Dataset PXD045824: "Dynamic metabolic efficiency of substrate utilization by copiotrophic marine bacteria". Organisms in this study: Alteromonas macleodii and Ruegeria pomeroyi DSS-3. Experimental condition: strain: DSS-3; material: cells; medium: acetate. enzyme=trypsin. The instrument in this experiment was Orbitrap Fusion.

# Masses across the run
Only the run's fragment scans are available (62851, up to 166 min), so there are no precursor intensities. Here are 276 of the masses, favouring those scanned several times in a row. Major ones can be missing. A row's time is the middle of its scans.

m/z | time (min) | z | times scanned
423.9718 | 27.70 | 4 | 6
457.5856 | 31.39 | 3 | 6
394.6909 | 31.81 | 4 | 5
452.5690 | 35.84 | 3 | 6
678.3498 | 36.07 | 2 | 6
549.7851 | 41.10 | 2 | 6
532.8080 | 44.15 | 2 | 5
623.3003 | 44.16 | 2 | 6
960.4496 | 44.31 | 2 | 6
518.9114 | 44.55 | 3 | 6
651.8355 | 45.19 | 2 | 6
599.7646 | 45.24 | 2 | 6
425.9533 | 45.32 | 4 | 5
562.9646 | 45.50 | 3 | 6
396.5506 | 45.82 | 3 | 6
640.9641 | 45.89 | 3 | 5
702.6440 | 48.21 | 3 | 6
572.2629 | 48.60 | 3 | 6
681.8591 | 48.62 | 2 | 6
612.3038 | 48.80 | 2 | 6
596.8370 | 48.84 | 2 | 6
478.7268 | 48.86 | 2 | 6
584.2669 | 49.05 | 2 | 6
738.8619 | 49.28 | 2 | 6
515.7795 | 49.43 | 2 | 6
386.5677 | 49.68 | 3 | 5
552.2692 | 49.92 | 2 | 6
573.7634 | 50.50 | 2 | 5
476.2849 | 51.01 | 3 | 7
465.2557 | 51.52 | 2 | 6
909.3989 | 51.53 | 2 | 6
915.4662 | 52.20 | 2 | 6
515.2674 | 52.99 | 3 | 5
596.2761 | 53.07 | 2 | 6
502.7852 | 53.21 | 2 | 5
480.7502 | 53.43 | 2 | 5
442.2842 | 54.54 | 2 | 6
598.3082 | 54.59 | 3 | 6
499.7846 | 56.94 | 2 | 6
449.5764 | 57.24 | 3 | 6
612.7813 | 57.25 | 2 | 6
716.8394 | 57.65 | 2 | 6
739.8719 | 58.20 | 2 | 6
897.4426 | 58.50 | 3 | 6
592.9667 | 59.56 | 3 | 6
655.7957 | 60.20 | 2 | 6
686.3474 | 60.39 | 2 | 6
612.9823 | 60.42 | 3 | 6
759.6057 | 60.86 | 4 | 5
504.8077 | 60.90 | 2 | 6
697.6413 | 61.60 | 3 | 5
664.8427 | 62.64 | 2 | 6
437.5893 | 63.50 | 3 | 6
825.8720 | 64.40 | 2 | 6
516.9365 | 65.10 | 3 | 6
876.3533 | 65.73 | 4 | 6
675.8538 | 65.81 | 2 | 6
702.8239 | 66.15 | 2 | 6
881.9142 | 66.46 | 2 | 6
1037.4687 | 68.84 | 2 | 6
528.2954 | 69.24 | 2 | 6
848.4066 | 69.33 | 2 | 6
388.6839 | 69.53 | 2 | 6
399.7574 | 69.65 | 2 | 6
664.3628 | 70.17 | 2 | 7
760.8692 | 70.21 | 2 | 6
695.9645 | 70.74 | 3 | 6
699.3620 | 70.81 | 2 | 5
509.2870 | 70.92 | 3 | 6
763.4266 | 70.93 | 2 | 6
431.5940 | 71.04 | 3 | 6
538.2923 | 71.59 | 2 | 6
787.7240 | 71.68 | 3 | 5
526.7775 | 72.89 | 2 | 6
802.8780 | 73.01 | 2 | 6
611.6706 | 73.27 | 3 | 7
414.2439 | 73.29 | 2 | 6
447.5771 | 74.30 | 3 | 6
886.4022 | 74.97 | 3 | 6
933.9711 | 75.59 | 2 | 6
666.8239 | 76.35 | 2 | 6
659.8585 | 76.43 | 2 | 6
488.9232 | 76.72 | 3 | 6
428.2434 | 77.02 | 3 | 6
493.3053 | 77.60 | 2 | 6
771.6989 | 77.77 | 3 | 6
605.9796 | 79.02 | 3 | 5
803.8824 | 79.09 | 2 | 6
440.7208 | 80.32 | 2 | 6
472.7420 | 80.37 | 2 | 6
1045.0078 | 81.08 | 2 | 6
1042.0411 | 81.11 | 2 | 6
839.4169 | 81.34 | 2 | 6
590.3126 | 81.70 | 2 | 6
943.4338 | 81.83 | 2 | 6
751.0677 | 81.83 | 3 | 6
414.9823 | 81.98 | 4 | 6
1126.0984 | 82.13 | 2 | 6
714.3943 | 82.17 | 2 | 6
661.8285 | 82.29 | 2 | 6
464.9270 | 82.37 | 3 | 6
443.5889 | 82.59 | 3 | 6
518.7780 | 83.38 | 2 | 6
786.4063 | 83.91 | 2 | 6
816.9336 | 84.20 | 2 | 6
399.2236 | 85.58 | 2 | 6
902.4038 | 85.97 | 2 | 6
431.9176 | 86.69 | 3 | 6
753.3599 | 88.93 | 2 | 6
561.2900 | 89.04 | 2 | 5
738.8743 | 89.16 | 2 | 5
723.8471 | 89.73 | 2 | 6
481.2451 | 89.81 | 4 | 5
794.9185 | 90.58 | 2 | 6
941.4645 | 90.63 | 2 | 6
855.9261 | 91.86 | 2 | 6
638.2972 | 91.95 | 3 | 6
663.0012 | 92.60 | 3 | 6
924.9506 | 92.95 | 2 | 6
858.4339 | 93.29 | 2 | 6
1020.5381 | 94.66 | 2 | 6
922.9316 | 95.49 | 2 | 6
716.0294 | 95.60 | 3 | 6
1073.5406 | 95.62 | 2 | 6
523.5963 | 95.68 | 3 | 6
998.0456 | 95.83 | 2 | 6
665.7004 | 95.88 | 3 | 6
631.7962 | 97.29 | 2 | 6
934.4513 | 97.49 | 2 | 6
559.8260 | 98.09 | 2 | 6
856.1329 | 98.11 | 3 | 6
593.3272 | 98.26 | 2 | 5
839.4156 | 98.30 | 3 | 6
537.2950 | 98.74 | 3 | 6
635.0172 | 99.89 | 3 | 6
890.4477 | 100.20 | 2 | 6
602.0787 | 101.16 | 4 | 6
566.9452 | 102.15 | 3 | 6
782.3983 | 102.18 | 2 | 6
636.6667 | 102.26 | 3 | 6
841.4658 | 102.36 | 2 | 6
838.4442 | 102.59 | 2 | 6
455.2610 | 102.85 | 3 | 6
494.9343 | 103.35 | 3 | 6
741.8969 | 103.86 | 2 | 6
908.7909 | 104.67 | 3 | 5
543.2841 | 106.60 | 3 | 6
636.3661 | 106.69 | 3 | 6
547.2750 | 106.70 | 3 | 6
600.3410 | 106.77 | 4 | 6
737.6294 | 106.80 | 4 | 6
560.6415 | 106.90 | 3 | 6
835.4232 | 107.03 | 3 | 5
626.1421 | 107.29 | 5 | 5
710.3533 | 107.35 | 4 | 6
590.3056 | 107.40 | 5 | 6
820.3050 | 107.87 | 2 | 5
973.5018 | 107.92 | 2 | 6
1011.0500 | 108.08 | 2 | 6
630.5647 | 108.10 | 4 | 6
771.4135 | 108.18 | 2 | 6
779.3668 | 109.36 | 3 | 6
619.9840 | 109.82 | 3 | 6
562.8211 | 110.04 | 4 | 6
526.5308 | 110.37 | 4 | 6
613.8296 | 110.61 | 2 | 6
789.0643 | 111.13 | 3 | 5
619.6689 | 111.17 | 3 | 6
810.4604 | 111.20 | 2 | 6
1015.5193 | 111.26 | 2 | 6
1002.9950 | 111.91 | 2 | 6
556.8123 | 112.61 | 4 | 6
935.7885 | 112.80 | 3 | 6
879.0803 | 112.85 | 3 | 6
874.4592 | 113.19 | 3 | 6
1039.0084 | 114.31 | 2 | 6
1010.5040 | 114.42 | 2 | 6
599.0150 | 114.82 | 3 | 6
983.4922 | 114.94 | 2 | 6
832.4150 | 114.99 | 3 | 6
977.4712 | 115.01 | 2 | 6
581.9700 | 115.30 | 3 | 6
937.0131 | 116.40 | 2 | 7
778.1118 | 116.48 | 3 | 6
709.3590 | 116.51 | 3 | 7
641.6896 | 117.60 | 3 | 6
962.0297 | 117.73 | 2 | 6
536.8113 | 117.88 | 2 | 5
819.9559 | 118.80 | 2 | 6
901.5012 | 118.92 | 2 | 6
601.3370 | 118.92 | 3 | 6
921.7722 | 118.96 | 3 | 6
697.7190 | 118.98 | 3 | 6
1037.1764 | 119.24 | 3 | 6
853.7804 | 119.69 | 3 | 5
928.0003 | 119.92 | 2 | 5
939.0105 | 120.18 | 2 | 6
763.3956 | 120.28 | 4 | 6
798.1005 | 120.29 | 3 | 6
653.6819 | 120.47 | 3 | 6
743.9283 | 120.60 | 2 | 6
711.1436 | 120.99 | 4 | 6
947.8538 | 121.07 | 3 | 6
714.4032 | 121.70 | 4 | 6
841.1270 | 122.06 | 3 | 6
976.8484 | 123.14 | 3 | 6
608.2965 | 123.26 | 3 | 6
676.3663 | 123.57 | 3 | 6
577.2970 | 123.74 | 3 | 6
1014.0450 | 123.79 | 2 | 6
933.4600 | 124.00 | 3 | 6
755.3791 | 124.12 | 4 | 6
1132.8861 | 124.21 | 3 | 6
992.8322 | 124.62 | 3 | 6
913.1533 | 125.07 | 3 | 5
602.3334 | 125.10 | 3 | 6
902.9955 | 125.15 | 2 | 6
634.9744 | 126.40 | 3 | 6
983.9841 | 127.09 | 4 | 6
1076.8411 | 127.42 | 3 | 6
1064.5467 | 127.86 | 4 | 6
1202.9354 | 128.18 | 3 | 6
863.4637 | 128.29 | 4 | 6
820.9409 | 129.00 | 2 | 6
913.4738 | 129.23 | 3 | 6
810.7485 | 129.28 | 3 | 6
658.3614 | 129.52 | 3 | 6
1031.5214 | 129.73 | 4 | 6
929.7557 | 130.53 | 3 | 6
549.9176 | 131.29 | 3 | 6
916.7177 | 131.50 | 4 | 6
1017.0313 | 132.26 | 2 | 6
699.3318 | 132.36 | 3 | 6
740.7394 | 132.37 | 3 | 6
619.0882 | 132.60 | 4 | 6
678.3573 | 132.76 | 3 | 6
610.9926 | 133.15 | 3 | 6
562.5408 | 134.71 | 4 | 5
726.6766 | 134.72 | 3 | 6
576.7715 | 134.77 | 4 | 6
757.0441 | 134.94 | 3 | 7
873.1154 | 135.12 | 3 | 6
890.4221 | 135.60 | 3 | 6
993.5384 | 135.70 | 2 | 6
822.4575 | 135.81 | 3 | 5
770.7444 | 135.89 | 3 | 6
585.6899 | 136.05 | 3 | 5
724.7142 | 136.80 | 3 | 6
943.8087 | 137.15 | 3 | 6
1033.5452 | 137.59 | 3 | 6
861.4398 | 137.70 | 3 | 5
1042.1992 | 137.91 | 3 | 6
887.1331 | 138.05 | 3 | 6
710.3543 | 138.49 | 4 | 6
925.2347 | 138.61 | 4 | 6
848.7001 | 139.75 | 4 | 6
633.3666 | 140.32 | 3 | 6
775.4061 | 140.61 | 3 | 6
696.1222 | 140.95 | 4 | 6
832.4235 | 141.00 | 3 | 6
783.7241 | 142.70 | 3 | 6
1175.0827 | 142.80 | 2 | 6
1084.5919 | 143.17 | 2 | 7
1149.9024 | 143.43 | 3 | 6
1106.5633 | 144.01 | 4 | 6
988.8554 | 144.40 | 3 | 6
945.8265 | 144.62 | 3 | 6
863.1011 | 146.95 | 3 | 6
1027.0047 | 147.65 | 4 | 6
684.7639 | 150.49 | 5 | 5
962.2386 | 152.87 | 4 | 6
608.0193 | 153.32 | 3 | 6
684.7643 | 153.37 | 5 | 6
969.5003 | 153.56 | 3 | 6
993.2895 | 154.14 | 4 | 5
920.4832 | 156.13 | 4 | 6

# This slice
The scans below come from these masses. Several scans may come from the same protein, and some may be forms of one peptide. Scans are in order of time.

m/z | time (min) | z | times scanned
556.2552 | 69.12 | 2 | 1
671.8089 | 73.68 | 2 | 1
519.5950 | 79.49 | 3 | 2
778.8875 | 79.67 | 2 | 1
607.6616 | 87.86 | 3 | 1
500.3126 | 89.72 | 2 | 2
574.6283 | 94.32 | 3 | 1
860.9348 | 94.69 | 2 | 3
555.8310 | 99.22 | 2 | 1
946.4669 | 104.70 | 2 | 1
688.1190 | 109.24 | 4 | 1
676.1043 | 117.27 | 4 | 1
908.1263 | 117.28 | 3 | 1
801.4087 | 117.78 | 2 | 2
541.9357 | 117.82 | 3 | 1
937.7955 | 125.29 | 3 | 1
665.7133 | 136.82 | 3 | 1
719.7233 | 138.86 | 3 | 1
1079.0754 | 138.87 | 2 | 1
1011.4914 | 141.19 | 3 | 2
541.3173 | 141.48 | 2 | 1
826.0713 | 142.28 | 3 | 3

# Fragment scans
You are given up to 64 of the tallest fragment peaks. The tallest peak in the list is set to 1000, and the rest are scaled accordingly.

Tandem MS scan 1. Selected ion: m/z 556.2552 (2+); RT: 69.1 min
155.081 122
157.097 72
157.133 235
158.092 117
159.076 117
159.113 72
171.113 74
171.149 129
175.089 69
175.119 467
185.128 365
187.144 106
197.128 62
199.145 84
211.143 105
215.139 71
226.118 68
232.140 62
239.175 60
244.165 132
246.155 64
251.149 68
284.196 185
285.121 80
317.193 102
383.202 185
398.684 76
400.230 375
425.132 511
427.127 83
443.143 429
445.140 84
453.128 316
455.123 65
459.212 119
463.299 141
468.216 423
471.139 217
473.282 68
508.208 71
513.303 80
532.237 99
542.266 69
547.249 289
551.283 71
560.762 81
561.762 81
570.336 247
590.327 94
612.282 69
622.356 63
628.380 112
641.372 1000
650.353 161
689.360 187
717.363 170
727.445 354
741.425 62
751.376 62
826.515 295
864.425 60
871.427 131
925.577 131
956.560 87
Fragment assignments: none made
Ranked matches: no peptide assigned
Some peaks fit a peptide that may have been co-isolated: LAVVVDRLPK, charge 2, m/z 555.36; its peaks: b2 185.128, y2 244.165, b3 284.196, y5 628.380, y6 727.445, y7 826.515, y8 925.577

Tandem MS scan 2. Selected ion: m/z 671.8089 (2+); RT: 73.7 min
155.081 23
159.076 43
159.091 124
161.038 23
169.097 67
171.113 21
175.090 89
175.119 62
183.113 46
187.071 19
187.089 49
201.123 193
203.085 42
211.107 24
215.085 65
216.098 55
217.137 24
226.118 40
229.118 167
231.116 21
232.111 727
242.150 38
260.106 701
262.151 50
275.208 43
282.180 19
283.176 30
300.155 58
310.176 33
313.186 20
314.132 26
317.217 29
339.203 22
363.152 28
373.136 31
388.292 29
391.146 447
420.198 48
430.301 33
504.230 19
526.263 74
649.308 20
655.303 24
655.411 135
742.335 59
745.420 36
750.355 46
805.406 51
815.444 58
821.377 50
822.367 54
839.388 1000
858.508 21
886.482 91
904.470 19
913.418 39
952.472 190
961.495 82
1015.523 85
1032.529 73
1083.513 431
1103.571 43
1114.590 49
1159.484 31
Fragment assignments: {"839.388": "y7", "232.111": "a2", "260.106": "b2", "391.146": "b3", "1083.513": "y9", "952.472": "y8", "526.263": "y4", "175.119": "y1", "742.335": "y6", "822.367": "y7-NH3", "262.151": "y2", "821.377": "y7-H2O", "420.198": "y7^2+", "373.136": "b3-H2O", "363.152": "a3", "314.132": "int(PSE)", "655.303": "y5", "231.116": "int(VM)", "504.230": "b4"}
Ranked matches: {"C[Carbamidomethyl]VMLPSEYTSR": "99%"}
From: Glutamine-dependent NAD(+) synthetase (nadE, Q5LWB6)
Probably co-isolated: IADMYTAMNSAR, charge 2, m/z 672.31; its peaks: b3 300.155, y6 649.308, y7 750.355, y8 913.418, y10 1159.484

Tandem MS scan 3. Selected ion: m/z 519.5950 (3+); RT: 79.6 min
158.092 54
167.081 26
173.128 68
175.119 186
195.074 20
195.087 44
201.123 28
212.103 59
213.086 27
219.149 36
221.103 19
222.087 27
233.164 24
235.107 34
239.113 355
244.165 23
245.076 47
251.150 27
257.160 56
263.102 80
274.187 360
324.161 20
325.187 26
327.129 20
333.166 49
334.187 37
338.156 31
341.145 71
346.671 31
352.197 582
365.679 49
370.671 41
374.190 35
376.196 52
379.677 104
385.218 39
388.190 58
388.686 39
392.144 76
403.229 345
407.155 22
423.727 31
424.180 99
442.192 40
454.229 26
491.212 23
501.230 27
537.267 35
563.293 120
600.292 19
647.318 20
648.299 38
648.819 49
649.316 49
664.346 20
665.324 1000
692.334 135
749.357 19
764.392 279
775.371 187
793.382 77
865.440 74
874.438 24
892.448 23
Fragment assignments: {"665.324": "y5", "352.197": "b3", "274.187": "y2", "239.113": "b2", "403.229": "y3", "764.392": "y6", "775.371": "b7-H2O", "175.119": "y1", "692.334": "b6", "563.293": "b5", "263.102": "int(FD)", "793.382": "b7", "392.144": "int(FDE)", "865.440": "y7", "341.145": "int(PNE)", "173.128": "int(TV-CO)", "212.103": "int(PN)", "388.190": "b7-H2O^2+", "257.160": "y2-NH3", "158.092": "y1-NH3", "333.166": "y5^2+", "245.076": "int(DE)", "442.192": "int(PNET)", "388.686": "b7-NH3^2+", "385.218": "y3-H2O", "648.299": "y5-NH3", "334.187": "b3-H2O", "374.190": "y6-NH3^2+", "235.107": "int(FD-CO)", "338.156": "b6-NH3^2+", "346.671": "b6^2+", "201.123": "int(TV)", "501.230": "y4-NH3", "251.150": "int(HL)", "325.187": "int(LPN)", "454.229": "int(LPNE)", "874.438": "b8-H2O", "892.448": "b8", "491.212": "int(VFDE)", "647.318": "y5-H2O", "324.161": "y5-H2O^2+", "221.103": "b2-H2O"}
Ranked matches: {"THLPNETVFDEVR": "99%"}
From: Glutamine-dependent NAD(+) synthetase (nadE, Q5LWB6)

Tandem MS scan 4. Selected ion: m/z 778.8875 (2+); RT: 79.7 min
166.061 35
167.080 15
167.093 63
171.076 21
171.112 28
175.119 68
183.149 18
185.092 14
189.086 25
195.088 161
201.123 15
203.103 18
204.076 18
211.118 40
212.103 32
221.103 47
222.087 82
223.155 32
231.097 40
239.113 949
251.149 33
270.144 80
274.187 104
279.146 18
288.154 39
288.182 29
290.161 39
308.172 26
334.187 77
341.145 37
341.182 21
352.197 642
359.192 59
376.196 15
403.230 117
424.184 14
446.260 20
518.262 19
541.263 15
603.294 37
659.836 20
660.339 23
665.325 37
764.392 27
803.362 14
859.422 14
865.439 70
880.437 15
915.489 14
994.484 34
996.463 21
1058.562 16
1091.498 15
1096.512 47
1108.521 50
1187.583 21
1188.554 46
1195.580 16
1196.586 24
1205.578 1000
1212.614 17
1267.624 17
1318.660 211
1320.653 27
The same neutral mass as scan 3, at another charge and at about the same time. Recurring here: that scan's b2, b3, y1, y2, y3, y5, y6 and y7.
Fragment assignments: {"1205.578": "y10", "239.113": "b2", "352.197": "b3", "1318.660": "y11", "403.230": "y3", "274.187": "y2", "334.187": "b3-H2O", "865.439": "y7", "175.119": "y1", "1108.521": "y9", "221.103": "b2-H2O", "1188.554": "y10-NH3", "231.097": "int(ET)", "211.118": "a2", "665.325": "y5", "341.145": "int(PNE)", "603.294": "y10^2+", "994.484": "y8", "251.149": "int(HL)", "212.103": "int(PN)", "223.155": "int(HL-CO)", "764.392": "y6", "660.339": "y11^2+ M+1", "659.836": "y11^2+", "203.103": "int(ET-CO)", "541.263": "int(PNETV)", "1091.498": "y9-NH3", "201.123": "int(TV)"}
Ranked matches: {"THLPNETVFDEVR": "99%"}
From: Glutamine-dependent NAD(+) synthetase (nadE, Q5LWB6)
Probably co-isolated: STVAVTDATFDAEVK, charge 2, m/z 777.39; its peaks: b2 189.086, b3 288.154, b4 359.192, y4 446.260, y8 880.437, y10 1096.512, y11 1195.580

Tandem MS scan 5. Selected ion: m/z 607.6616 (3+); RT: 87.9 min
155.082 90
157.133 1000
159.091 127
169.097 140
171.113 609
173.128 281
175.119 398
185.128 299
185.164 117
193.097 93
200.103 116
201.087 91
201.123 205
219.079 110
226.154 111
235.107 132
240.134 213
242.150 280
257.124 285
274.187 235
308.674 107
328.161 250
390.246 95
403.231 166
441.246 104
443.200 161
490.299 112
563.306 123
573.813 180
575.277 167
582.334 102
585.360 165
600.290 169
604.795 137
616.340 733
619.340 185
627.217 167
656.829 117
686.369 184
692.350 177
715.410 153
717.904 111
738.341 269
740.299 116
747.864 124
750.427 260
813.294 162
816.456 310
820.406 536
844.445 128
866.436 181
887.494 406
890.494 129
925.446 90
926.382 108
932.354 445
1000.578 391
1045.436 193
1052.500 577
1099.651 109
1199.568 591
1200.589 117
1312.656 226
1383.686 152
Fragment assignments: {"616.340": "y5", "887.494": "y8", "175.119": "y1", "1000.578": "y9", "816.456": "y7", "173.128": "a2", "240.134": "b3-H2O", "201.123": "b2", "715.410": "y6", "1099.651": "y10", "308.674": "y5^2+", "390.246": "y3"}
Ranked matches: {"LSGYAETVLATVPESKR": "99%"}
From: Manganese ABC transporter, periplasmic protein (sitA, Q5LN46)

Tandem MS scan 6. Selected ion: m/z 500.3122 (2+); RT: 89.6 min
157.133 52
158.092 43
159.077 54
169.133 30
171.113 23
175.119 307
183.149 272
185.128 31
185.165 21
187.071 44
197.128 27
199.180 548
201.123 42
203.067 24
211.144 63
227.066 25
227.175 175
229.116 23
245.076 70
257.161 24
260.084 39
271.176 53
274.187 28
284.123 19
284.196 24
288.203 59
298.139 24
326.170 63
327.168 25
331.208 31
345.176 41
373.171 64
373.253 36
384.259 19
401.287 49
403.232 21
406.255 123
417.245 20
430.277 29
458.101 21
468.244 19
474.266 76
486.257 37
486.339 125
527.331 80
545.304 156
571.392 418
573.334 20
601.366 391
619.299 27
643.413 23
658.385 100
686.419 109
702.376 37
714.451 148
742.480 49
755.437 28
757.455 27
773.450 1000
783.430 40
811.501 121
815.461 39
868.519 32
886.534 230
Fragment assignments: {"773.450": "y7", "199.180": "a2", "571.392": "y5", "175.119": "y1", "886.534": "y8", "227.175": "b2", "686.419": "y6", "373.171": "int(LSDG)", "288.203": "y2", "271.176": "y2-NH3", "401.287": "y3", "158.092": "y1-NH3", "201.123": "int(LS)", "486.257": "b5", "868.519": "y8-H2O", "755.437": "y7-H2O", "284.196": "int(GLI)", "203.067": "int(SD)", "171.113": "int(GL)", "384.259": "y3-NH3", "468.244": "b5-H2O"}
Ranked matches: {"ILSDGLILR": "99%"}
From: ATP phosphoribosyltransferase (SPO0669, Q5LVN1)
Probably co-isolated: EDVLAALDR, charge 2, m/z 501.27; its peaks: b2 245.076, y3 403.232, y4 474.266, y5 545.304, y6 658.385, y7 757.455

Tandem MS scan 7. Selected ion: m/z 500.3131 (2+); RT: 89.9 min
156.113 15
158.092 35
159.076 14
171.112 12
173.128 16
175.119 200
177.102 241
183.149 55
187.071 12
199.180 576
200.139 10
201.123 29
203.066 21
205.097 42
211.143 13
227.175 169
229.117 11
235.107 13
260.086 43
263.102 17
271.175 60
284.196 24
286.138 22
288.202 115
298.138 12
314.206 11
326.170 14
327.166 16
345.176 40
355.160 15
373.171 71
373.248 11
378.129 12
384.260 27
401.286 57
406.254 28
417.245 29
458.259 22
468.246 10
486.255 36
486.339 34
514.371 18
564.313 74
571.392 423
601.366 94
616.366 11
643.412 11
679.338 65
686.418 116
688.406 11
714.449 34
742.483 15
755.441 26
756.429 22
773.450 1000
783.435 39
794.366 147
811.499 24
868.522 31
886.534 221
Same precursor as scan 6 and at about the same time. Shared peaks include that scan's b5, y1, y2, y3, y5, y6, y7 and y8.
Fragment assignments: {"773.450": "y7", "199.180": "a2", "571.392": "y5", "886.534": "y8", "175.119": "y1", "227.175": "b2", "686.418": "y6", "288.202": "y2", "373.171": "int(LSDG)", "271.175": "y2-NH3", "401.286": "y3", "260.086": "int(SDG)", "486.255": "b5", "158.092": "y1-NH3", "868.522": "y8-H2O", "201.123": "int(LS)", "384.260": "y3-NH3", "755.441": "y7-H2O", "284.196": "int(GLI)", "756.429": "y7-NH3", "458.259": "a5", "286.138": "int(DGL)", "203.066": "int(SD)", "514.371": "y4", "173.128": "int(LS-CO)", "171.112": "int(GL)", "314.206": "b3", "468.246": "b5-H2O"}
Ranked matches: {"ILSDGLILR": "99%"}
From: ATP phosphoribosyltransferase (SPO0669, Q5LVN1)
Probably co-isolated: GFDDFELR, charge 2, m/z 499.73; its peaks: b2 205.097, y3 417.245, y4 564.313, y5 679.338, y6 794.366

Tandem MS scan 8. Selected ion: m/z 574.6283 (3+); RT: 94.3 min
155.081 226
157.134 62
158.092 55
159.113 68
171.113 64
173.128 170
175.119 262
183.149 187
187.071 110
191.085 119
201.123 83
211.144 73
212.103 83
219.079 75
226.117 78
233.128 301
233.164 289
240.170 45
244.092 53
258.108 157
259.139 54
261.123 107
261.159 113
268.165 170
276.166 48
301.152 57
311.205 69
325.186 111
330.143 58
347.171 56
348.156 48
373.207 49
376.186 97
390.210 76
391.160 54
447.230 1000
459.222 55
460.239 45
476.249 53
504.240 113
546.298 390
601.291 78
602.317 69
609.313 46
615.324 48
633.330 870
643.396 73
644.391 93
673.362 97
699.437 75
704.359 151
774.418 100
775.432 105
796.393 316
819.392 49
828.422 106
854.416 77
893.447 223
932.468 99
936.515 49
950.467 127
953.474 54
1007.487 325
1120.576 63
Fragment assignments: {"633.330": "y6", "546.298": "y5", "1007.487": "y10", "796.393": "y7", "233.128": "int(PY-CO)", "233.164": "a2", "175.119": "y1", "155.081": "int(GP)", "893.447": "y8", "183.149": "int(PL-CO)", "268.165": "int(GPL)", "950.467": "y9", "504.240": "b5", "261.159": "b2", "325.186": "int(GPLG)", "187.071": "int(DA)", "261.123": "int(PY)", "828.422": "b9", "376.186": "b3", "212.103": "int(GGP)", "601.291": "b6", "226.117": "int(AGP)", "390.210": "y3", "211.144": "int(PL)", "171.113": "int(LG)", "1120.576": "y11", "330.143": "int(PYS-H2O)", "158.092": "y1-NH3", "259.139": "y2-NH3", "391.160": "int(FDAG)", "476.249": "a5", "244.092": "int(DAG)", "276.166": "y2", "348.156": "int(PYS)", "615.324": "y6-H2O", "609.313": "y12^2+"}
Ranked matches: {"IFDAGPLGGPYSVGNTR picked at isotope +1": "99%"}
From: Glutamine-dependent NAD(+) synthetase (nadE, Q5LWB6)

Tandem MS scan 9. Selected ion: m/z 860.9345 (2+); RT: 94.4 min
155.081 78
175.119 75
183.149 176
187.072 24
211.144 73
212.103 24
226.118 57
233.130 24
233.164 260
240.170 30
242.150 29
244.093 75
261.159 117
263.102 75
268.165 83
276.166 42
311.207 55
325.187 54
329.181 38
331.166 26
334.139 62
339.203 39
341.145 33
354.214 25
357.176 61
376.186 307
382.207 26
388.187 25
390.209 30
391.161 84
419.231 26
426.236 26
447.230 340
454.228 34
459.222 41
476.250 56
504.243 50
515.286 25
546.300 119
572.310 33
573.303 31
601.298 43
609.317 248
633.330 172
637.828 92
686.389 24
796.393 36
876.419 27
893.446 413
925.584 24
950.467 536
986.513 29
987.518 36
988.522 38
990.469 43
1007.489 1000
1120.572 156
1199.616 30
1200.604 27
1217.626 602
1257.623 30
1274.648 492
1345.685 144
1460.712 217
Fragment assignments: {"1007.489": "y10", "1217.626": "y12", "950.467": "y9", "1274.648": "b13", "893.446": "y8", "376.186": "b3", "233.164": "a2", "609.317": "y12^2+", "1460.712": "y15", "183.149": "int(PL-CO)", "633.330": "y6", "1120.572": "y11", "1345.685": "y14", "546.300": "y5", "261.159": "b2", "637.828": "y13^2+", "391.161": "int(FDAG)", "268.165": "int(GPL)", "155.081": "int(GP)", "244.093": "int(DAG)", "263.102": "int(FD)", "175.119": "y1", "211.144": "int(PL)", "334.139": "int(FDA)", "226.118": "int(AGP)", "476.250": "a5", "325.187": "int(GPLG)", "504.243": "b5", "990.469": "y10-NH3", "601.298": "b6", "276.166": "y2", "339.203": "int(AGPL)", "796.393": "y7", "341.145": "int(DAGP)", "573.303": "a6", "1257.623": "y13-NH3", "390.209": "y3", "1199.616": "y12-H2O", "1200.604": "y12-NH3", "876.419": "y8-NH3", "187.072": "int(DA)", "212.103": "int(GGP)"}
Ranked matches: {"IFDAGPLGGPYSVGNTR": "99%"}
From: Glutamine-dependent NAD(+) synthetase (nadE, Q5LWB6)

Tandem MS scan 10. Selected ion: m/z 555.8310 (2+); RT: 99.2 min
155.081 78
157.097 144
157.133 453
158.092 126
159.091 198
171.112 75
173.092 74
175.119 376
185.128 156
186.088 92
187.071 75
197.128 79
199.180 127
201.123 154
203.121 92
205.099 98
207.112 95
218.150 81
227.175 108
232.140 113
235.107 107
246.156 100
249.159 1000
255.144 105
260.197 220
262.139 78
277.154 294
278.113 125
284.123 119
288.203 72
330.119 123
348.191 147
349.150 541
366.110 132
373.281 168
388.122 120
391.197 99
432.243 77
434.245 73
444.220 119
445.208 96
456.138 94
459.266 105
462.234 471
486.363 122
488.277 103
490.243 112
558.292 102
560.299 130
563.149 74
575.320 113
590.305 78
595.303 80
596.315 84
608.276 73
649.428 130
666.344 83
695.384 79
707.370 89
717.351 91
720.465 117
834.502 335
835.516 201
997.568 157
Fragment assignments: {"249.159": "a2", "349.150": "int(YNA)", "462.234": "b4", "834.502": "y7", "277.154": "b2", "260.197": "y2", "373.281": "y3", "997.568": "y8", "348.191": "int(AYL)", "649.428": "y5", "486.363": "y4", "444.220": "b4-H2O", "720.465": "y6", "391.197": "b3", "445.208": "b4-NH3", "608.276": "b5-NH3"}
Ranked matches: {"LYNAYLILK": "99%"}
From: Glutamine-dependent NAD(+) synthetase (nadE, Q5LWB6)

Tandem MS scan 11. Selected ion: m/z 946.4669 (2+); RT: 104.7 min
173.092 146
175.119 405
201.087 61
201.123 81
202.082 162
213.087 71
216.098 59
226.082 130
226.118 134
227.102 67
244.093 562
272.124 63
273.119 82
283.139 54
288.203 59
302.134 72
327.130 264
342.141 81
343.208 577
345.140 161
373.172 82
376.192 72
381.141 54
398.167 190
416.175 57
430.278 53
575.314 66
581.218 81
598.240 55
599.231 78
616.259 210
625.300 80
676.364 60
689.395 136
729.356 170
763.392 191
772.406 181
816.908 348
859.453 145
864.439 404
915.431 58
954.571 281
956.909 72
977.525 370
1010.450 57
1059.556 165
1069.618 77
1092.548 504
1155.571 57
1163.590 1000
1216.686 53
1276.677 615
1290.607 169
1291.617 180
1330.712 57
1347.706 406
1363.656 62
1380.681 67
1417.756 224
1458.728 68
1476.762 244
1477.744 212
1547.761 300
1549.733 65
Fragment assignments: {"1163.590": "y11", "1276.677": "y12", "244.093": "b2", "1092.548": "y10", "1347.706": "y13", "175.119": "y1", "864.439": "y8", "977.525": "y9", "327.130": "b3-H2O", "1476.762": "y14", "616.259": "b6", "763.392": "y7", "398.167": "b4-H2O", "345.140": "b3", "173.092": "int(TA)", "226.082": "b2-H2O", "373.172": "int(TAEA)", "599.231": "b6-NH3", "302.134": "int(ETA)", "1458.728": "y14-H2O", "575.314": "y5", "272.124": "int(AEA)", "201.087": "int(AE)", "676.364": "y6", "288.203": "y2", "216.098": "a2", "416.175": "b4", "598.240": "b6-H2O"}
Ranked matches: {"NETAEAIADITSTGETLR": "99%"}
From: ATP phosphoribosyltransferase (SPO0669, Q5LVN1)

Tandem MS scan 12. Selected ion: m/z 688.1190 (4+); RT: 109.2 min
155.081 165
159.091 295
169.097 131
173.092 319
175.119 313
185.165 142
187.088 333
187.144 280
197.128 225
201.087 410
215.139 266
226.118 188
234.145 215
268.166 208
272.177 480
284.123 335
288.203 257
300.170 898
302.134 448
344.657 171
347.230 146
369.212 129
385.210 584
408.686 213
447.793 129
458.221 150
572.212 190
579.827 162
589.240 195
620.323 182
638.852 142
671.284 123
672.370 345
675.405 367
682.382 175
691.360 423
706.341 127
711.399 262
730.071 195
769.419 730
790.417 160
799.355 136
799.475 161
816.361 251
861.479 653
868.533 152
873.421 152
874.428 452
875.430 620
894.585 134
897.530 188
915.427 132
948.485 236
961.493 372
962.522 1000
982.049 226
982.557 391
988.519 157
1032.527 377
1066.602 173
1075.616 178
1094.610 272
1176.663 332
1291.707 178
Fragment assignments: {"300.170": "b2", "769.419": "y7", "385.210": "y7^2+", "272.177": "a2", "982.557": "y18^2+ M+1", "672.370": "y6", "175.119": "y1", "159.091": "W immonium", "1094.610": "y21^2+", "288.203": "y2", "982.049": "y18^2+", "730.071": "y21^3+", "226.118": "int(GPA)"}
Ranked matches: {"LWMMGPAGEVIRPSVIDKPPSAELR": "90%"}
From: Glutamine-dependent NAD(+) synthetase (nadE, Q5LWB6)
Probably co-isolated: QQSNMVQVIAGNVATAEATK, charge 3, m/z 687.35; its peaks: b5 589.240, y6 620.323, y7 691.360, b7 816.361, y10 961.493, y11 1032.527

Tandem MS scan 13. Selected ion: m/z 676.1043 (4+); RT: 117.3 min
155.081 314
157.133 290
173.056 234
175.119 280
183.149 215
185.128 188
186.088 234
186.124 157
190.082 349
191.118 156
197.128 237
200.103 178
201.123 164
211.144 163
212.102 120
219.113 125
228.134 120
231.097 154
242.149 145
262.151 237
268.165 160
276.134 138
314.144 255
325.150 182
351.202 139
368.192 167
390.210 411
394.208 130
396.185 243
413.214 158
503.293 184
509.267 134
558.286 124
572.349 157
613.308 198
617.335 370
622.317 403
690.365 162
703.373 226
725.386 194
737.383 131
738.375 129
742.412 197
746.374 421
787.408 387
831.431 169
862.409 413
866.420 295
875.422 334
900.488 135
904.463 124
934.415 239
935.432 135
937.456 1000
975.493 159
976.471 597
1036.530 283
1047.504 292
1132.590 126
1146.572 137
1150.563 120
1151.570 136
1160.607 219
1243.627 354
Fragment assignments: {"976.471": "y8", "746.374": "y6", "390.210": "y3", "622.317": "y11^2+", "617.335": "y5", "1243.627": "y11", "875.422": "y7", "175.119": "y1", "262.151": "y2", "613.308": "y11-H2O^2+", "742.412": "b8", "725.386": "b8-NH3", "503.293": "y4", "268.165": "int(PGL)", "242.149": "b3", "276.134": "int(FAG)", "1146.572": "y10", "558.286": "b6"}
Ranked matches: {"AAVTNTLAPLFAGTEPGLTEENIQSR picked at isotope +1": "99%"}
From: Glutamine-dependent NAD(+) synthetase (nadE, Q5LWB6)

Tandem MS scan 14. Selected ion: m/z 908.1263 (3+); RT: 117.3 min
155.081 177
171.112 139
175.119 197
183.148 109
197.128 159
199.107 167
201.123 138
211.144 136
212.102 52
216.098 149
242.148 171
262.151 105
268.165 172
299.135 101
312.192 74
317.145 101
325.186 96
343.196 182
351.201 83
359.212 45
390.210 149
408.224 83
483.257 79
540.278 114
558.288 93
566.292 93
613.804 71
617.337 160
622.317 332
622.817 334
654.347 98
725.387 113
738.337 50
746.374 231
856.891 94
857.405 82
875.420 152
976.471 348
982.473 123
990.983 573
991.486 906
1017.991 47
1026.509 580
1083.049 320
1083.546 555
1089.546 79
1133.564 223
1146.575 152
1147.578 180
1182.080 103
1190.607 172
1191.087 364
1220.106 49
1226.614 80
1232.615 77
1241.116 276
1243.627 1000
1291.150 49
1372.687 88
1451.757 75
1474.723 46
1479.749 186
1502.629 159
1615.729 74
Fragment assignments: {"1243.627": "y11", "991.486": "y18^2+ M+1", "1026.509": "y19^2+", "990.983": "y18^2+", "1083.546": "y20^2+ M+1", "976.471": "y8", "622.817": "y11^2+ M+1", "622.317": "y11^2+", "1083.049": "y20^2+", "1241.116": "y23^2+", "746.374": "y6", "1133.564": "y21^2+", "175.119": "y1", "1479.749": "b15", "343.196": "b4", "1147.578": "y10 M+1", "155.081": "int(PG)", "268.165": "int(PGL)", "242.148": "b3", "617.337": "y5", "875.420": "y7", "1146.575": "y10", "390.210": "y3", "216.098": "int(TN)", "171.112": "int(AV)", "201.123": "int(VT)", "211.144": "int(PL)", "982.473": "y18-NH3^2+", "540.278": "b6-H2O", "725.387": "b8-NH3", "183.148": "int(PL-CO)", "262.151": "y2", "1182.080": "y22-NH3^2+", "299.135": "int(TNT-H2O)", "317.145": "int(TNT)", "654.347": "b7-NH3", "325.186": "b4-H2O", "558.288": "b6", "857.405": "y7-H2O", "1226.614": "y11-NH3", "1089.546": "y9", "1232.615": "y23-NH3^2+", "1451.757": "a15", "613.804": "y11-NH3^2+", "1017.991": "y19-NH3^2+"}
Ranked matches: {"AAVTNTLAPLFAGTEPGLTEENIQSR and a sodium ion in place of a proton (+21.982 Da), position not fixed by the fragments": "90%"}
From: Glutamine-dependent NAD(+) synthetase (nadE, Q5LWB6)

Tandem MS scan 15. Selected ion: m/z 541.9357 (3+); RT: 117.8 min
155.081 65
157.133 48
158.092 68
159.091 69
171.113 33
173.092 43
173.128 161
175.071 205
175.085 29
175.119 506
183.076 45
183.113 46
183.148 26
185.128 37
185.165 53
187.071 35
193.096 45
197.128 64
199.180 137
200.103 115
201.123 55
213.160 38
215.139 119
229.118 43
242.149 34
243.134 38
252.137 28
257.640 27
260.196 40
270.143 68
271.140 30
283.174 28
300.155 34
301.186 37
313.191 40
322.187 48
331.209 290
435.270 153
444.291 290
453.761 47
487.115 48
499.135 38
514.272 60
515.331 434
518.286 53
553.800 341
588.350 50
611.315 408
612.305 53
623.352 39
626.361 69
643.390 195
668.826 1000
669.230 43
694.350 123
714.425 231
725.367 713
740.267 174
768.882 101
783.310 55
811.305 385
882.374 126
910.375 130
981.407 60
Fragment assignments: {"668.826": "y13^2+", "725.367": "y14^2+", "175.119": "y1", "515.331": "y5", "611.315": "y12^2+", "811.305": "b8", "553.800": "y11^2+", "444.291": "y4", "331.209": "y3", "714.425": "y7", "175.071": "b2", "643.390": "y6", "740.267": "b7", "173.128": "int(SL-CO)", "910.375": "b9", "200.103": "int(AQ)", "768.882": "y15^2+", "626.361": "y6-NH3", "270.143": "b3-H2O", "158.092": "y1-NH3", "981.407": "b10", "783.310": "a8", "201.123": "int(SL)", "518.286": "y10^2+", "157.133": "int(AL-CO)", "183.113": "int(SL-H2O)", "229.118": "int(LD)", "185.128": "int(AL)", "187.071": "int(DA)", "242.149": "int(AVA)", "171.113": "int(AV)", "271.140": "int(AQA)"}
Ranked matches: {"SSLDDAEAVAQALGVR, carrying a sodium ion in place of a proton (+21.982 Da) at an undetermined site": "90%"}
From: Glutamine-dependent NAD(+) synthetase (nadE, Q5LWB6)

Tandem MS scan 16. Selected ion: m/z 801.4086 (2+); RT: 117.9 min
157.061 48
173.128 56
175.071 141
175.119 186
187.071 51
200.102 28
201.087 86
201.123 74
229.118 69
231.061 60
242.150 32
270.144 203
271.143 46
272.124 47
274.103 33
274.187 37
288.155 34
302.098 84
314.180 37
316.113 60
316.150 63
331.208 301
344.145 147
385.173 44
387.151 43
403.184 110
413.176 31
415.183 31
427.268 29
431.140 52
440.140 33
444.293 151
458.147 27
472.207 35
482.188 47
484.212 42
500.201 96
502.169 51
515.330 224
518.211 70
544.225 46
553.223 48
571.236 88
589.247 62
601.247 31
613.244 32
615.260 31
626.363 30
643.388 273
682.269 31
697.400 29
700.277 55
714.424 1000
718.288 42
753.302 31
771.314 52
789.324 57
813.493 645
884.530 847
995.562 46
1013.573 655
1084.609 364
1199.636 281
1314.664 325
Compared with scan 15, the neutral mass is about 21.98 Da lighter. The peaks in common include scan 15's b2, y1, y3, y4, y5, y6 and y7. Shifted by that mass: scan 15's b7 to 718.288, b8 to 789.324.
Fragment assignments: {"714.424": "y7", "884.530": "y9", "1013.573": "y10", "813.493": "y8", "1084.609": "y11", "1314.664": "y13", "331.208": "y3", "1199.636": "y12", "643.388": "y6", "515.330": "y5", "270.144": "b3-H2O", "175.119": "y1", "444.293": "y4", "344.145": "int(LDD)", "175.071": "b2", "403.184": "b4", "500.201": "b5-H2O", "571.236": "b6-H2O", "201.087": "int(AE)", "302.098": "int(DDA)", "201.123": "int(SL)", "518.211": "b5", "229.118": "int(LD)", "316.150": "int(SLD)", "589.247": "b6", "231.061": "int(DD)", "316.113": "int(DAE)", "789.324": "b8", "173.128": "int(SL-CO)", "700.277": "b7-H2O", "771.314": "b8-H2O", "431.140": "int(DDAE)", "187.071": "int(DA)", "157.061": "b2-H2O", "272.124": "int(AEA)", "995.562": "y10-H2O", "385.173": "b4-H2O", "387.151": "int(DAEA)", "718.288": "b7", "274.187": "y2", "314.180": "y3-NH3", "288.155": "b3", "242.150": "int(AVA)", "415.183": "int(LDDA)", "626.363": "y6-NH3", "697.400": "y7-NH3", "427.268": "y4-NH3", "200.102": "int(AQ)"}
Ranked matches: {"SSLDDAEAVAQALGVR": "99%"}
From: Glutamine-dependent NAD(+) synthetase (nadE, Q5LWB6)

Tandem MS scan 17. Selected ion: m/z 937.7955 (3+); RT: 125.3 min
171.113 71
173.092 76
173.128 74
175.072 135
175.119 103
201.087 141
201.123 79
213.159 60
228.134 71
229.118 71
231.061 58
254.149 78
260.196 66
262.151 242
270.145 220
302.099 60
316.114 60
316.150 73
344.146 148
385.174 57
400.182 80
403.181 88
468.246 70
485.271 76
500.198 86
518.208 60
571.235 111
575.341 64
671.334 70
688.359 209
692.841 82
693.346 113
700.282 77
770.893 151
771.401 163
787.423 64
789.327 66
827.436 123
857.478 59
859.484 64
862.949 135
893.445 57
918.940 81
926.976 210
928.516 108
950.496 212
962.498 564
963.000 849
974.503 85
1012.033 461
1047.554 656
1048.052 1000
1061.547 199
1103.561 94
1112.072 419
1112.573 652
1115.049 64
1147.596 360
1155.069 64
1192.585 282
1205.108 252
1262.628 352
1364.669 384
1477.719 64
Against scan 16, this peptide measures about 1209.56 Da heavier. Recurring here: that scan's b2, b4, b5, b8 and y1.
Fragment assignments: {"1048.052": "y19^2+ M+1", "963.000": "y17^2+ M+1", "1047.554": "y19^2+", "1112.573": "y20^2+ M+1", "962.498": "y17^2+", "1012.033": "y18^2+", "1112.072": "y20^2+", "1147.596": "y21^2+", "1262.628": "y23^2+", "1205.108": "y22^2+", "262.151": "y2", "270.145": "b3-H2O", "950.496": "y8", "926.976": "y16^2+", "688.359": "y6", "771.401": "y13^2+ M+1", "770.893": "y13^2+", "344.146": "int(LDD)", "201.087": "int(AE)", "862.949": "y15^2+", "175.072": "b2", "827.436": "y14^2+", "693.346": "y11^2+ M+1", "571.235": "b6-H2O", "175.119": "y1", "1103.561": "y20-NH3^2+", "403.181": "b4", "500.198": "b5-H2O", "692.841": "y11^2+", "201.123": "int(SL)", "700.282": "b7-H2O", "173.092": "int(AE-CO)", "173.128": "int(SL-CO)", "316.150": "int(SLD)", "171.113": "int(AV)", "229.118": "int(LD)", "671.334": "y6-NH3", "789.327": "b8", "787.423": "y7", "316.114": "int(DAE)", "518.208": "b5", "302.099": "int(DDA)", "231.061": "int(DD)", "385.174": "b4-H2O"}
Ranked matches: {"SSLDDAEAVAQALGVRYDYVPISESR": "99%"}
From: Glutamine-dependent NAD(+) synthetase (nadE, Q5LWB6)

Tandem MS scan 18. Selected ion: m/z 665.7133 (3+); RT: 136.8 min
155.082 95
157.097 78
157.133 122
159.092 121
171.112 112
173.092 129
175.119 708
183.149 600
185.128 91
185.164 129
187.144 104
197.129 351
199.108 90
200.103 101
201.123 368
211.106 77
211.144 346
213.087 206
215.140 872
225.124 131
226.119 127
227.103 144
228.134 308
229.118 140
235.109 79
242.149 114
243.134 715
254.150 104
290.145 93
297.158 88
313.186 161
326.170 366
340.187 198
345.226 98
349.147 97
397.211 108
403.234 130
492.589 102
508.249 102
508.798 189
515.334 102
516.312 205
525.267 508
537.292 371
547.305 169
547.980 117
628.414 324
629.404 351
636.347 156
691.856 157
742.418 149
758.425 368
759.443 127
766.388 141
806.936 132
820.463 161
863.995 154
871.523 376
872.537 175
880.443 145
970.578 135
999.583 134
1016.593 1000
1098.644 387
Fragment assignments: {"175.119": "y1", "1098.644": "y9", "871.523": "y7", "629.404": "y5", "516.312": "y4", "340.187": "int(PLE)", "636.347": "b7-H2O", "742.418": "y13^2+", "880.443": "b9-NH3", "970.578": "y8", "806.936": "y14^2+", "403.234": "y3", "173.092": "b2", "242.149": "a3", "155.082": "b2-H2O", "290.145": "y2"}
Ranked matches: {"TAPLEAADKQVLELLLDR": "90%"}
From: ATP phosphoribosyltransferase (SPO0669, Q5LVN1)

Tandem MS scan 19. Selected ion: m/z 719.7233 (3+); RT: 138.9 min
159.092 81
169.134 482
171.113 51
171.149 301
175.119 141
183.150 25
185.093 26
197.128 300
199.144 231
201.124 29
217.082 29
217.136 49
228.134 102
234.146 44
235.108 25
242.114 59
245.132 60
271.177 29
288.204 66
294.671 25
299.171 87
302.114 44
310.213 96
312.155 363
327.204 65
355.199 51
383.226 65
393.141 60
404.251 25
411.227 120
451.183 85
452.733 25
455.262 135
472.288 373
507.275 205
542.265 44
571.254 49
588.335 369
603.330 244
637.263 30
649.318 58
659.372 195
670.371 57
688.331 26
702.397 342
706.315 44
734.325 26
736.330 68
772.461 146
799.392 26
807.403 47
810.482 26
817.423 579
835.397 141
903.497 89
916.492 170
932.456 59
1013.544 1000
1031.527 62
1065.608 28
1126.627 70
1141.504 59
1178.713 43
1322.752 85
Fragment assignments: {"1013.544": "y9", "817.423": "y7", "169.134": "int(PV-CO)", "472.288": "y4", "312.155": "int(PVD)", "702.397": "y6", "171.149": "a2", "197.128": "int(PV)", "603.330": "y5", "199.144": "b2", "507.275": "y9^2+", "916.492": "y8", "835.397": "b7", "175.119": "y1", "455.262": "y4-NH3", "411.227": "int(PVDV)", "228.134": "y4-NH3^2+", "310.213": "int(PVI)", "1322.752": "y12", "451.183": "int(FSTD)", "159.092": "W immonium", "1126.627": "y10", "288.204": "y2", "1031.527": "b9", "932.456": "b8", "649.318": "b6", "807.403": "a7", "302.114": "int(DW)", "542.265": "int(PVDVM)", "201.124": "int(SL)", "271.177": "y2-NH3", "217.082": "int(TD)", "185.093": "int(PS)", "235.108": "int(FS)"}
Ranked matches: {"VVFSTDWPVIPVDVMPSLR": "45%", "VVFSTDWPVIPVDVMPSIR": "45%"}
I/L variants: identical fragment masses.
From: Amidohydrolase 3 domain-containing protein (SPO1605, Q5LT09)
Probably co-isolated: LNAFTAMYNDLMLAPSGLSK, charge 3, m/z 719.69; its peaks: y2 234.146, b3 299.171, y4 404.251, y6 588.335, y7 659.372, y8 772.461, y9 903.497, b10 1141.504

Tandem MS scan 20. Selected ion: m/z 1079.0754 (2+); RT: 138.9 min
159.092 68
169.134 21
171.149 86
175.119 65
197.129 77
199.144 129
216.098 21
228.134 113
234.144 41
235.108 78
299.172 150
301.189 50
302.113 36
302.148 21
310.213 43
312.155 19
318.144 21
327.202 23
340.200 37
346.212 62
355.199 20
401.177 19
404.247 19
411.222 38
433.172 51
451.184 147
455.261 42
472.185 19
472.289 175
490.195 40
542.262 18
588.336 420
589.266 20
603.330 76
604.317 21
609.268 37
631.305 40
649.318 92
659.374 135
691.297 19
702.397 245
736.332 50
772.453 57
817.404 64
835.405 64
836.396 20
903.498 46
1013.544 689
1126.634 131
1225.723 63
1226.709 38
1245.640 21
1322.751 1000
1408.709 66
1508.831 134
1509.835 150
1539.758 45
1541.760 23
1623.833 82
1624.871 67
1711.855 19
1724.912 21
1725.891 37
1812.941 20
Fragment assignments: {"1322.751": "y12", "1013.544": "y9", "702.397": "y6", "472.289": "y4", "1509.835": "y13 M+1", "451.184": "int(FSTD)", "1508.831": "y13", "1126.634": "y10", "199.144": "b2", "649.318": "b6", "171.149": "a2", "235.108": "int(FS)", "197.129": "int(PV)", "603.330": "y5", "159.092": "W immonium", "175.119": "y1", "835.405": "b7", "346.212": "b3", "310.213": "int(PVI)", "455.261": "y4-NH3", "490.195": "int(STDW)", "631.305": "b6-H2O", "411.222": "int(PVDV)", "302.113": "int(DW)", "169.134": "int(PV-CO)", "1724.912": "y15", "312.155": "int(PVD)", "542.262": "int(PVDVM)"}
Ranked matches: {"VVFSTDWPVIPVDVMPSLR": "50%", "VVFSTDWPVIPVDVMPSIR": "50%"}
I/L variants: identical fragment masses.
From: Amidohydrolase 3 domain-containing protein (SPO1605, Q5LT09)
Probably co-isolated: LNAFTAMYNDLMLAPSGLSK, charge 2, m/z 1079.04; its peaks: b2 228.134, y2 234.144, b3 299.172, y4 404.247, y6 588.336, y7 659.374, y8 772.453, y9 903.498, y13 1408.709, y14 1539.758

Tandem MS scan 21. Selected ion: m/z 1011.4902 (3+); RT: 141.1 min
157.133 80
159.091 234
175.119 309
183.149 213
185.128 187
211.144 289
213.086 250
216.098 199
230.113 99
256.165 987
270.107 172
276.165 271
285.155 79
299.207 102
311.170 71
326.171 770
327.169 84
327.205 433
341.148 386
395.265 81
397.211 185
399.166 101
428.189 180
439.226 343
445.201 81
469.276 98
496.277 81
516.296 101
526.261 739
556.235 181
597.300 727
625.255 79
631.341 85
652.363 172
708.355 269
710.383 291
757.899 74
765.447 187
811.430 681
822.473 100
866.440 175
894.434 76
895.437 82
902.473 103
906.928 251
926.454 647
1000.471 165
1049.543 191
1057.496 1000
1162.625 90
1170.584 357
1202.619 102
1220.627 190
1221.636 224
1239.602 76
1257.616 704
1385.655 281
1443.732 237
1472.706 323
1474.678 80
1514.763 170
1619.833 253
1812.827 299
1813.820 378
Fragment assignments: {"1057.496": "y9", "256.165": "b3", "326.171": "int(PLD)", "526.261": "y4", "597.300": "y5", "1257.616": "y11", "811.430": "y7", "926.454": "y8", "327.205": "b4", "341.148": "int(PDQ)", "1813.820": "y16 M+1", "1170.584": "y10", "439.226": "y3", "1472.706": "y13", "175.119": "y1", "1812.827": "y16", "710.383": "y6", "211.144": "int(PL)", "1385.655": "y12", "276.165": "y2", "906.928": "y16^2+", "213.086": "int(PD)", "159.091": "W immonium", "1221.636": "b12 M+1", "183.149": "int(PL-CO)", "216.098": "int(QS)", "1220.627": "b12", "185.128": "int(AI)", "765.447": "b8", "397.211": "y7-H2O^2+", "556.235": "int(PDQSQ)", "270.107": "int(GPD)", "652.363": "b7", "1202.619": "b12-H2O", "299.207": "a4", "399.166": "int(PDW)", "822.473": "b9", "395.265": "int(IAPL)", "496.277": "int(PLDLG)", "157.133": "int(AI-CO)", "1239.602": "y11-H2O"}
Ranked matches: {"AAIAPLDLGPDWPDQSQSLMDTLASYTR": "99%"}
From: Amidohydrolase 3 domain-containing protein (SPO1605, Q5LT09)

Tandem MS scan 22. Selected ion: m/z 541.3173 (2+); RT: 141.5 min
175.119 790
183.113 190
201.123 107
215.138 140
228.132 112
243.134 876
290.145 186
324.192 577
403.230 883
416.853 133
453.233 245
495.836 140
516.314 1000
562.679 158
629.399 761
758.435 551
Relative to scan 18, this peptide measures about 913.50 Da lighter. Shared peaks include scan 18's y1, y2, y3, y4 and y5.
Fragment assignments: {"516.314": "y4", "403.230": "y3", "243.134": "int(LE)", "175.119": "y1", "629.399": "y5", "324.192": "b3", "758.435": "y6", "453.233": "b4", "183.113": "a2", "290.145": "y2", "215.138": "int(LE-CO)"}
Ranked matches: {"[Gln->pyro-Glu]-QVLELLLDR": "99%"}
From: ATP phosphoribosyltransferase (SPO0669, Q5LVN1)

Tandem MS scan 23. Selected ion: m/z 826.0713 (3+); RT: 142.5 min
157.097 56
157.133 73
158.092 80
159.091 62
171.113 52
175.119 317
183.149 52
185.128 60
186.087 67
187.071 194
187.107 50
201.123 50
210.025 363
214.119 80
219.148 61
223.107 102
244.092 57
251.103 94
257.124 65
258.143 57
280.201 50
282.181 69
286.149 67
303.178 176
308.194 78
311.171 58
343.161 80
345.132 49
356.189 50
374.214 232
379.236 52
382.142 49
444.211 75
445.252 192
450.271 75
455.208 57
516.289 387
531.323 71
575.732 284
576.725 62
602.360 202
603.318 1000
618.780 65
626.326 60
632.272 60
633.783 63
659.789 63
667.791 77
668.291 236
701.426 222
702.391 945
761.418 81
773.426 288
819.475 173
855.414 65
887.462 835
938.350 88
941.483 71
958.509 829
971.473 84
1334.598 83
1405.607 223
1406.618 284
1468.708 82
Fragment assignments: none made
Ranked matches: no reliable match

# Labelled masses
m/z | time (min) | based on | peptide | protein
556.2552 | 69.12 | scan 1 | unknown | -
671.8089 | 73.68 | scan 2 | C[Carbamidomethyl]VMLPSEYTSR | nadE
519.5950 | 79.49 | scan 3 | THLPNETVFDEVR | nadE
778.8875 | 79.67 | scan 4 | THLPNETVFDEVR | nadE
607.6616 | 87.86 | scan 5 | LSGYAETVLATVPESKR | sitA
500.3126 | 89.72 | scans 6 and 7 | ILSDGLILR | ATP phosphoribosyltransferase (Q5LVN1)
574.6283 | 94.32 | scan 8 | IFDAGPLGGPYSVGNTR picked at isotope +1 | nadE
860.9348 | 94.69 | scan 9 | IFDAGPLGGPYSVGNTR | nadE
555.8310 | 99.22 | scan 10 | LYNAYLILK | nadE
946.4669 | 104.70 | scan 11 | NETAEAIADITSTGETLR | ATP phosphoribosyltransferase (Q5LVN1)
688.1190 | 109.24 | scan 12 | LWMMGPAGEVIRPSVIDKPPSAELR | nadE
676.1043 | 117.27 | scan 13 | AAVTNTLAPLFAGTEPGLTEENIQSR picked at isotope +1 | nadE
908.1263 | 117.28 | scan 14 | AAVTNTLAPLFAGTEPGLTEENIQSR and a sodium ion in place of a proton (+21.982 Da), position not fixed by the fragments | nadE
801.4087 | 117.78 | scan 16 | SSLDDAEAVAQALGVR | nadE
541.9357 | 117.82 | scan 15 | SSLDDAEAVAQALGVR + a sodium ion in place of a proton (+21.982 Da) (site open) | nadE
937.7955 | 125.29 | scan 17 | SSLDDAEAVAQALGVRYDYVPISESR | nadE
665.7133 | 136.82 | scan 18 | TAPLEAADKQVLELLLDR | ATP phosphoribosyltransferase (Q5LVN1)
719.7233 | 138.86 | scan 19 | VVFSTDWPVIPVDVMPSLR (I or L uncertain) | Amidohydrolase 3 domain-containing protein (Q5LT09)
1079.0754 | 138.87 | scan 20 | VVFSTDWPVIPVDVMPSLR (I or L uncertain) | Amidohydrolase 3 domain-containing protein (Q5LT09)
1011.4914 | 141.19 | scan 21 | AAIAPLDLGPDWPDQSQSLMDTLASYTR | Amidohydrolase 3 domain-containing protein (Q5LT09)
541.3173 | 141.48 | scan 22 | [Gln->pyro-Glu]-QVLELLLDR | ATP phosphoribosyltransferase (Q5LVN1)
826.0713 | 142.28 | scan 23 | unknown | -

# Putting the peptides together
- Scans 2, 3, 4, 8, 9, 10, 12, 13, 14, 15, 16 and 17: 8 peptides of Glutamine-dependent NAD(+) synthetase (nadE, Q5LWB6). These scans cover residues 95-103, 114-143, 315-377 and 442-466 of its 552 residues.
- Scans 6, 7, 11, 18 and 22: 4 peptides of ATP phosphoribosyltransferase (SPO0669, Q5LVN1). These scans cover residues 169-186, 192-200 and 210-227 of its 230 residues.
- Scans 19, 20 and 21: 2 peptides of Amidohydrolase 3 domain-containing protein (SPO1605, Q5LT09). These scans cover residues 456-502 of its 560 residues.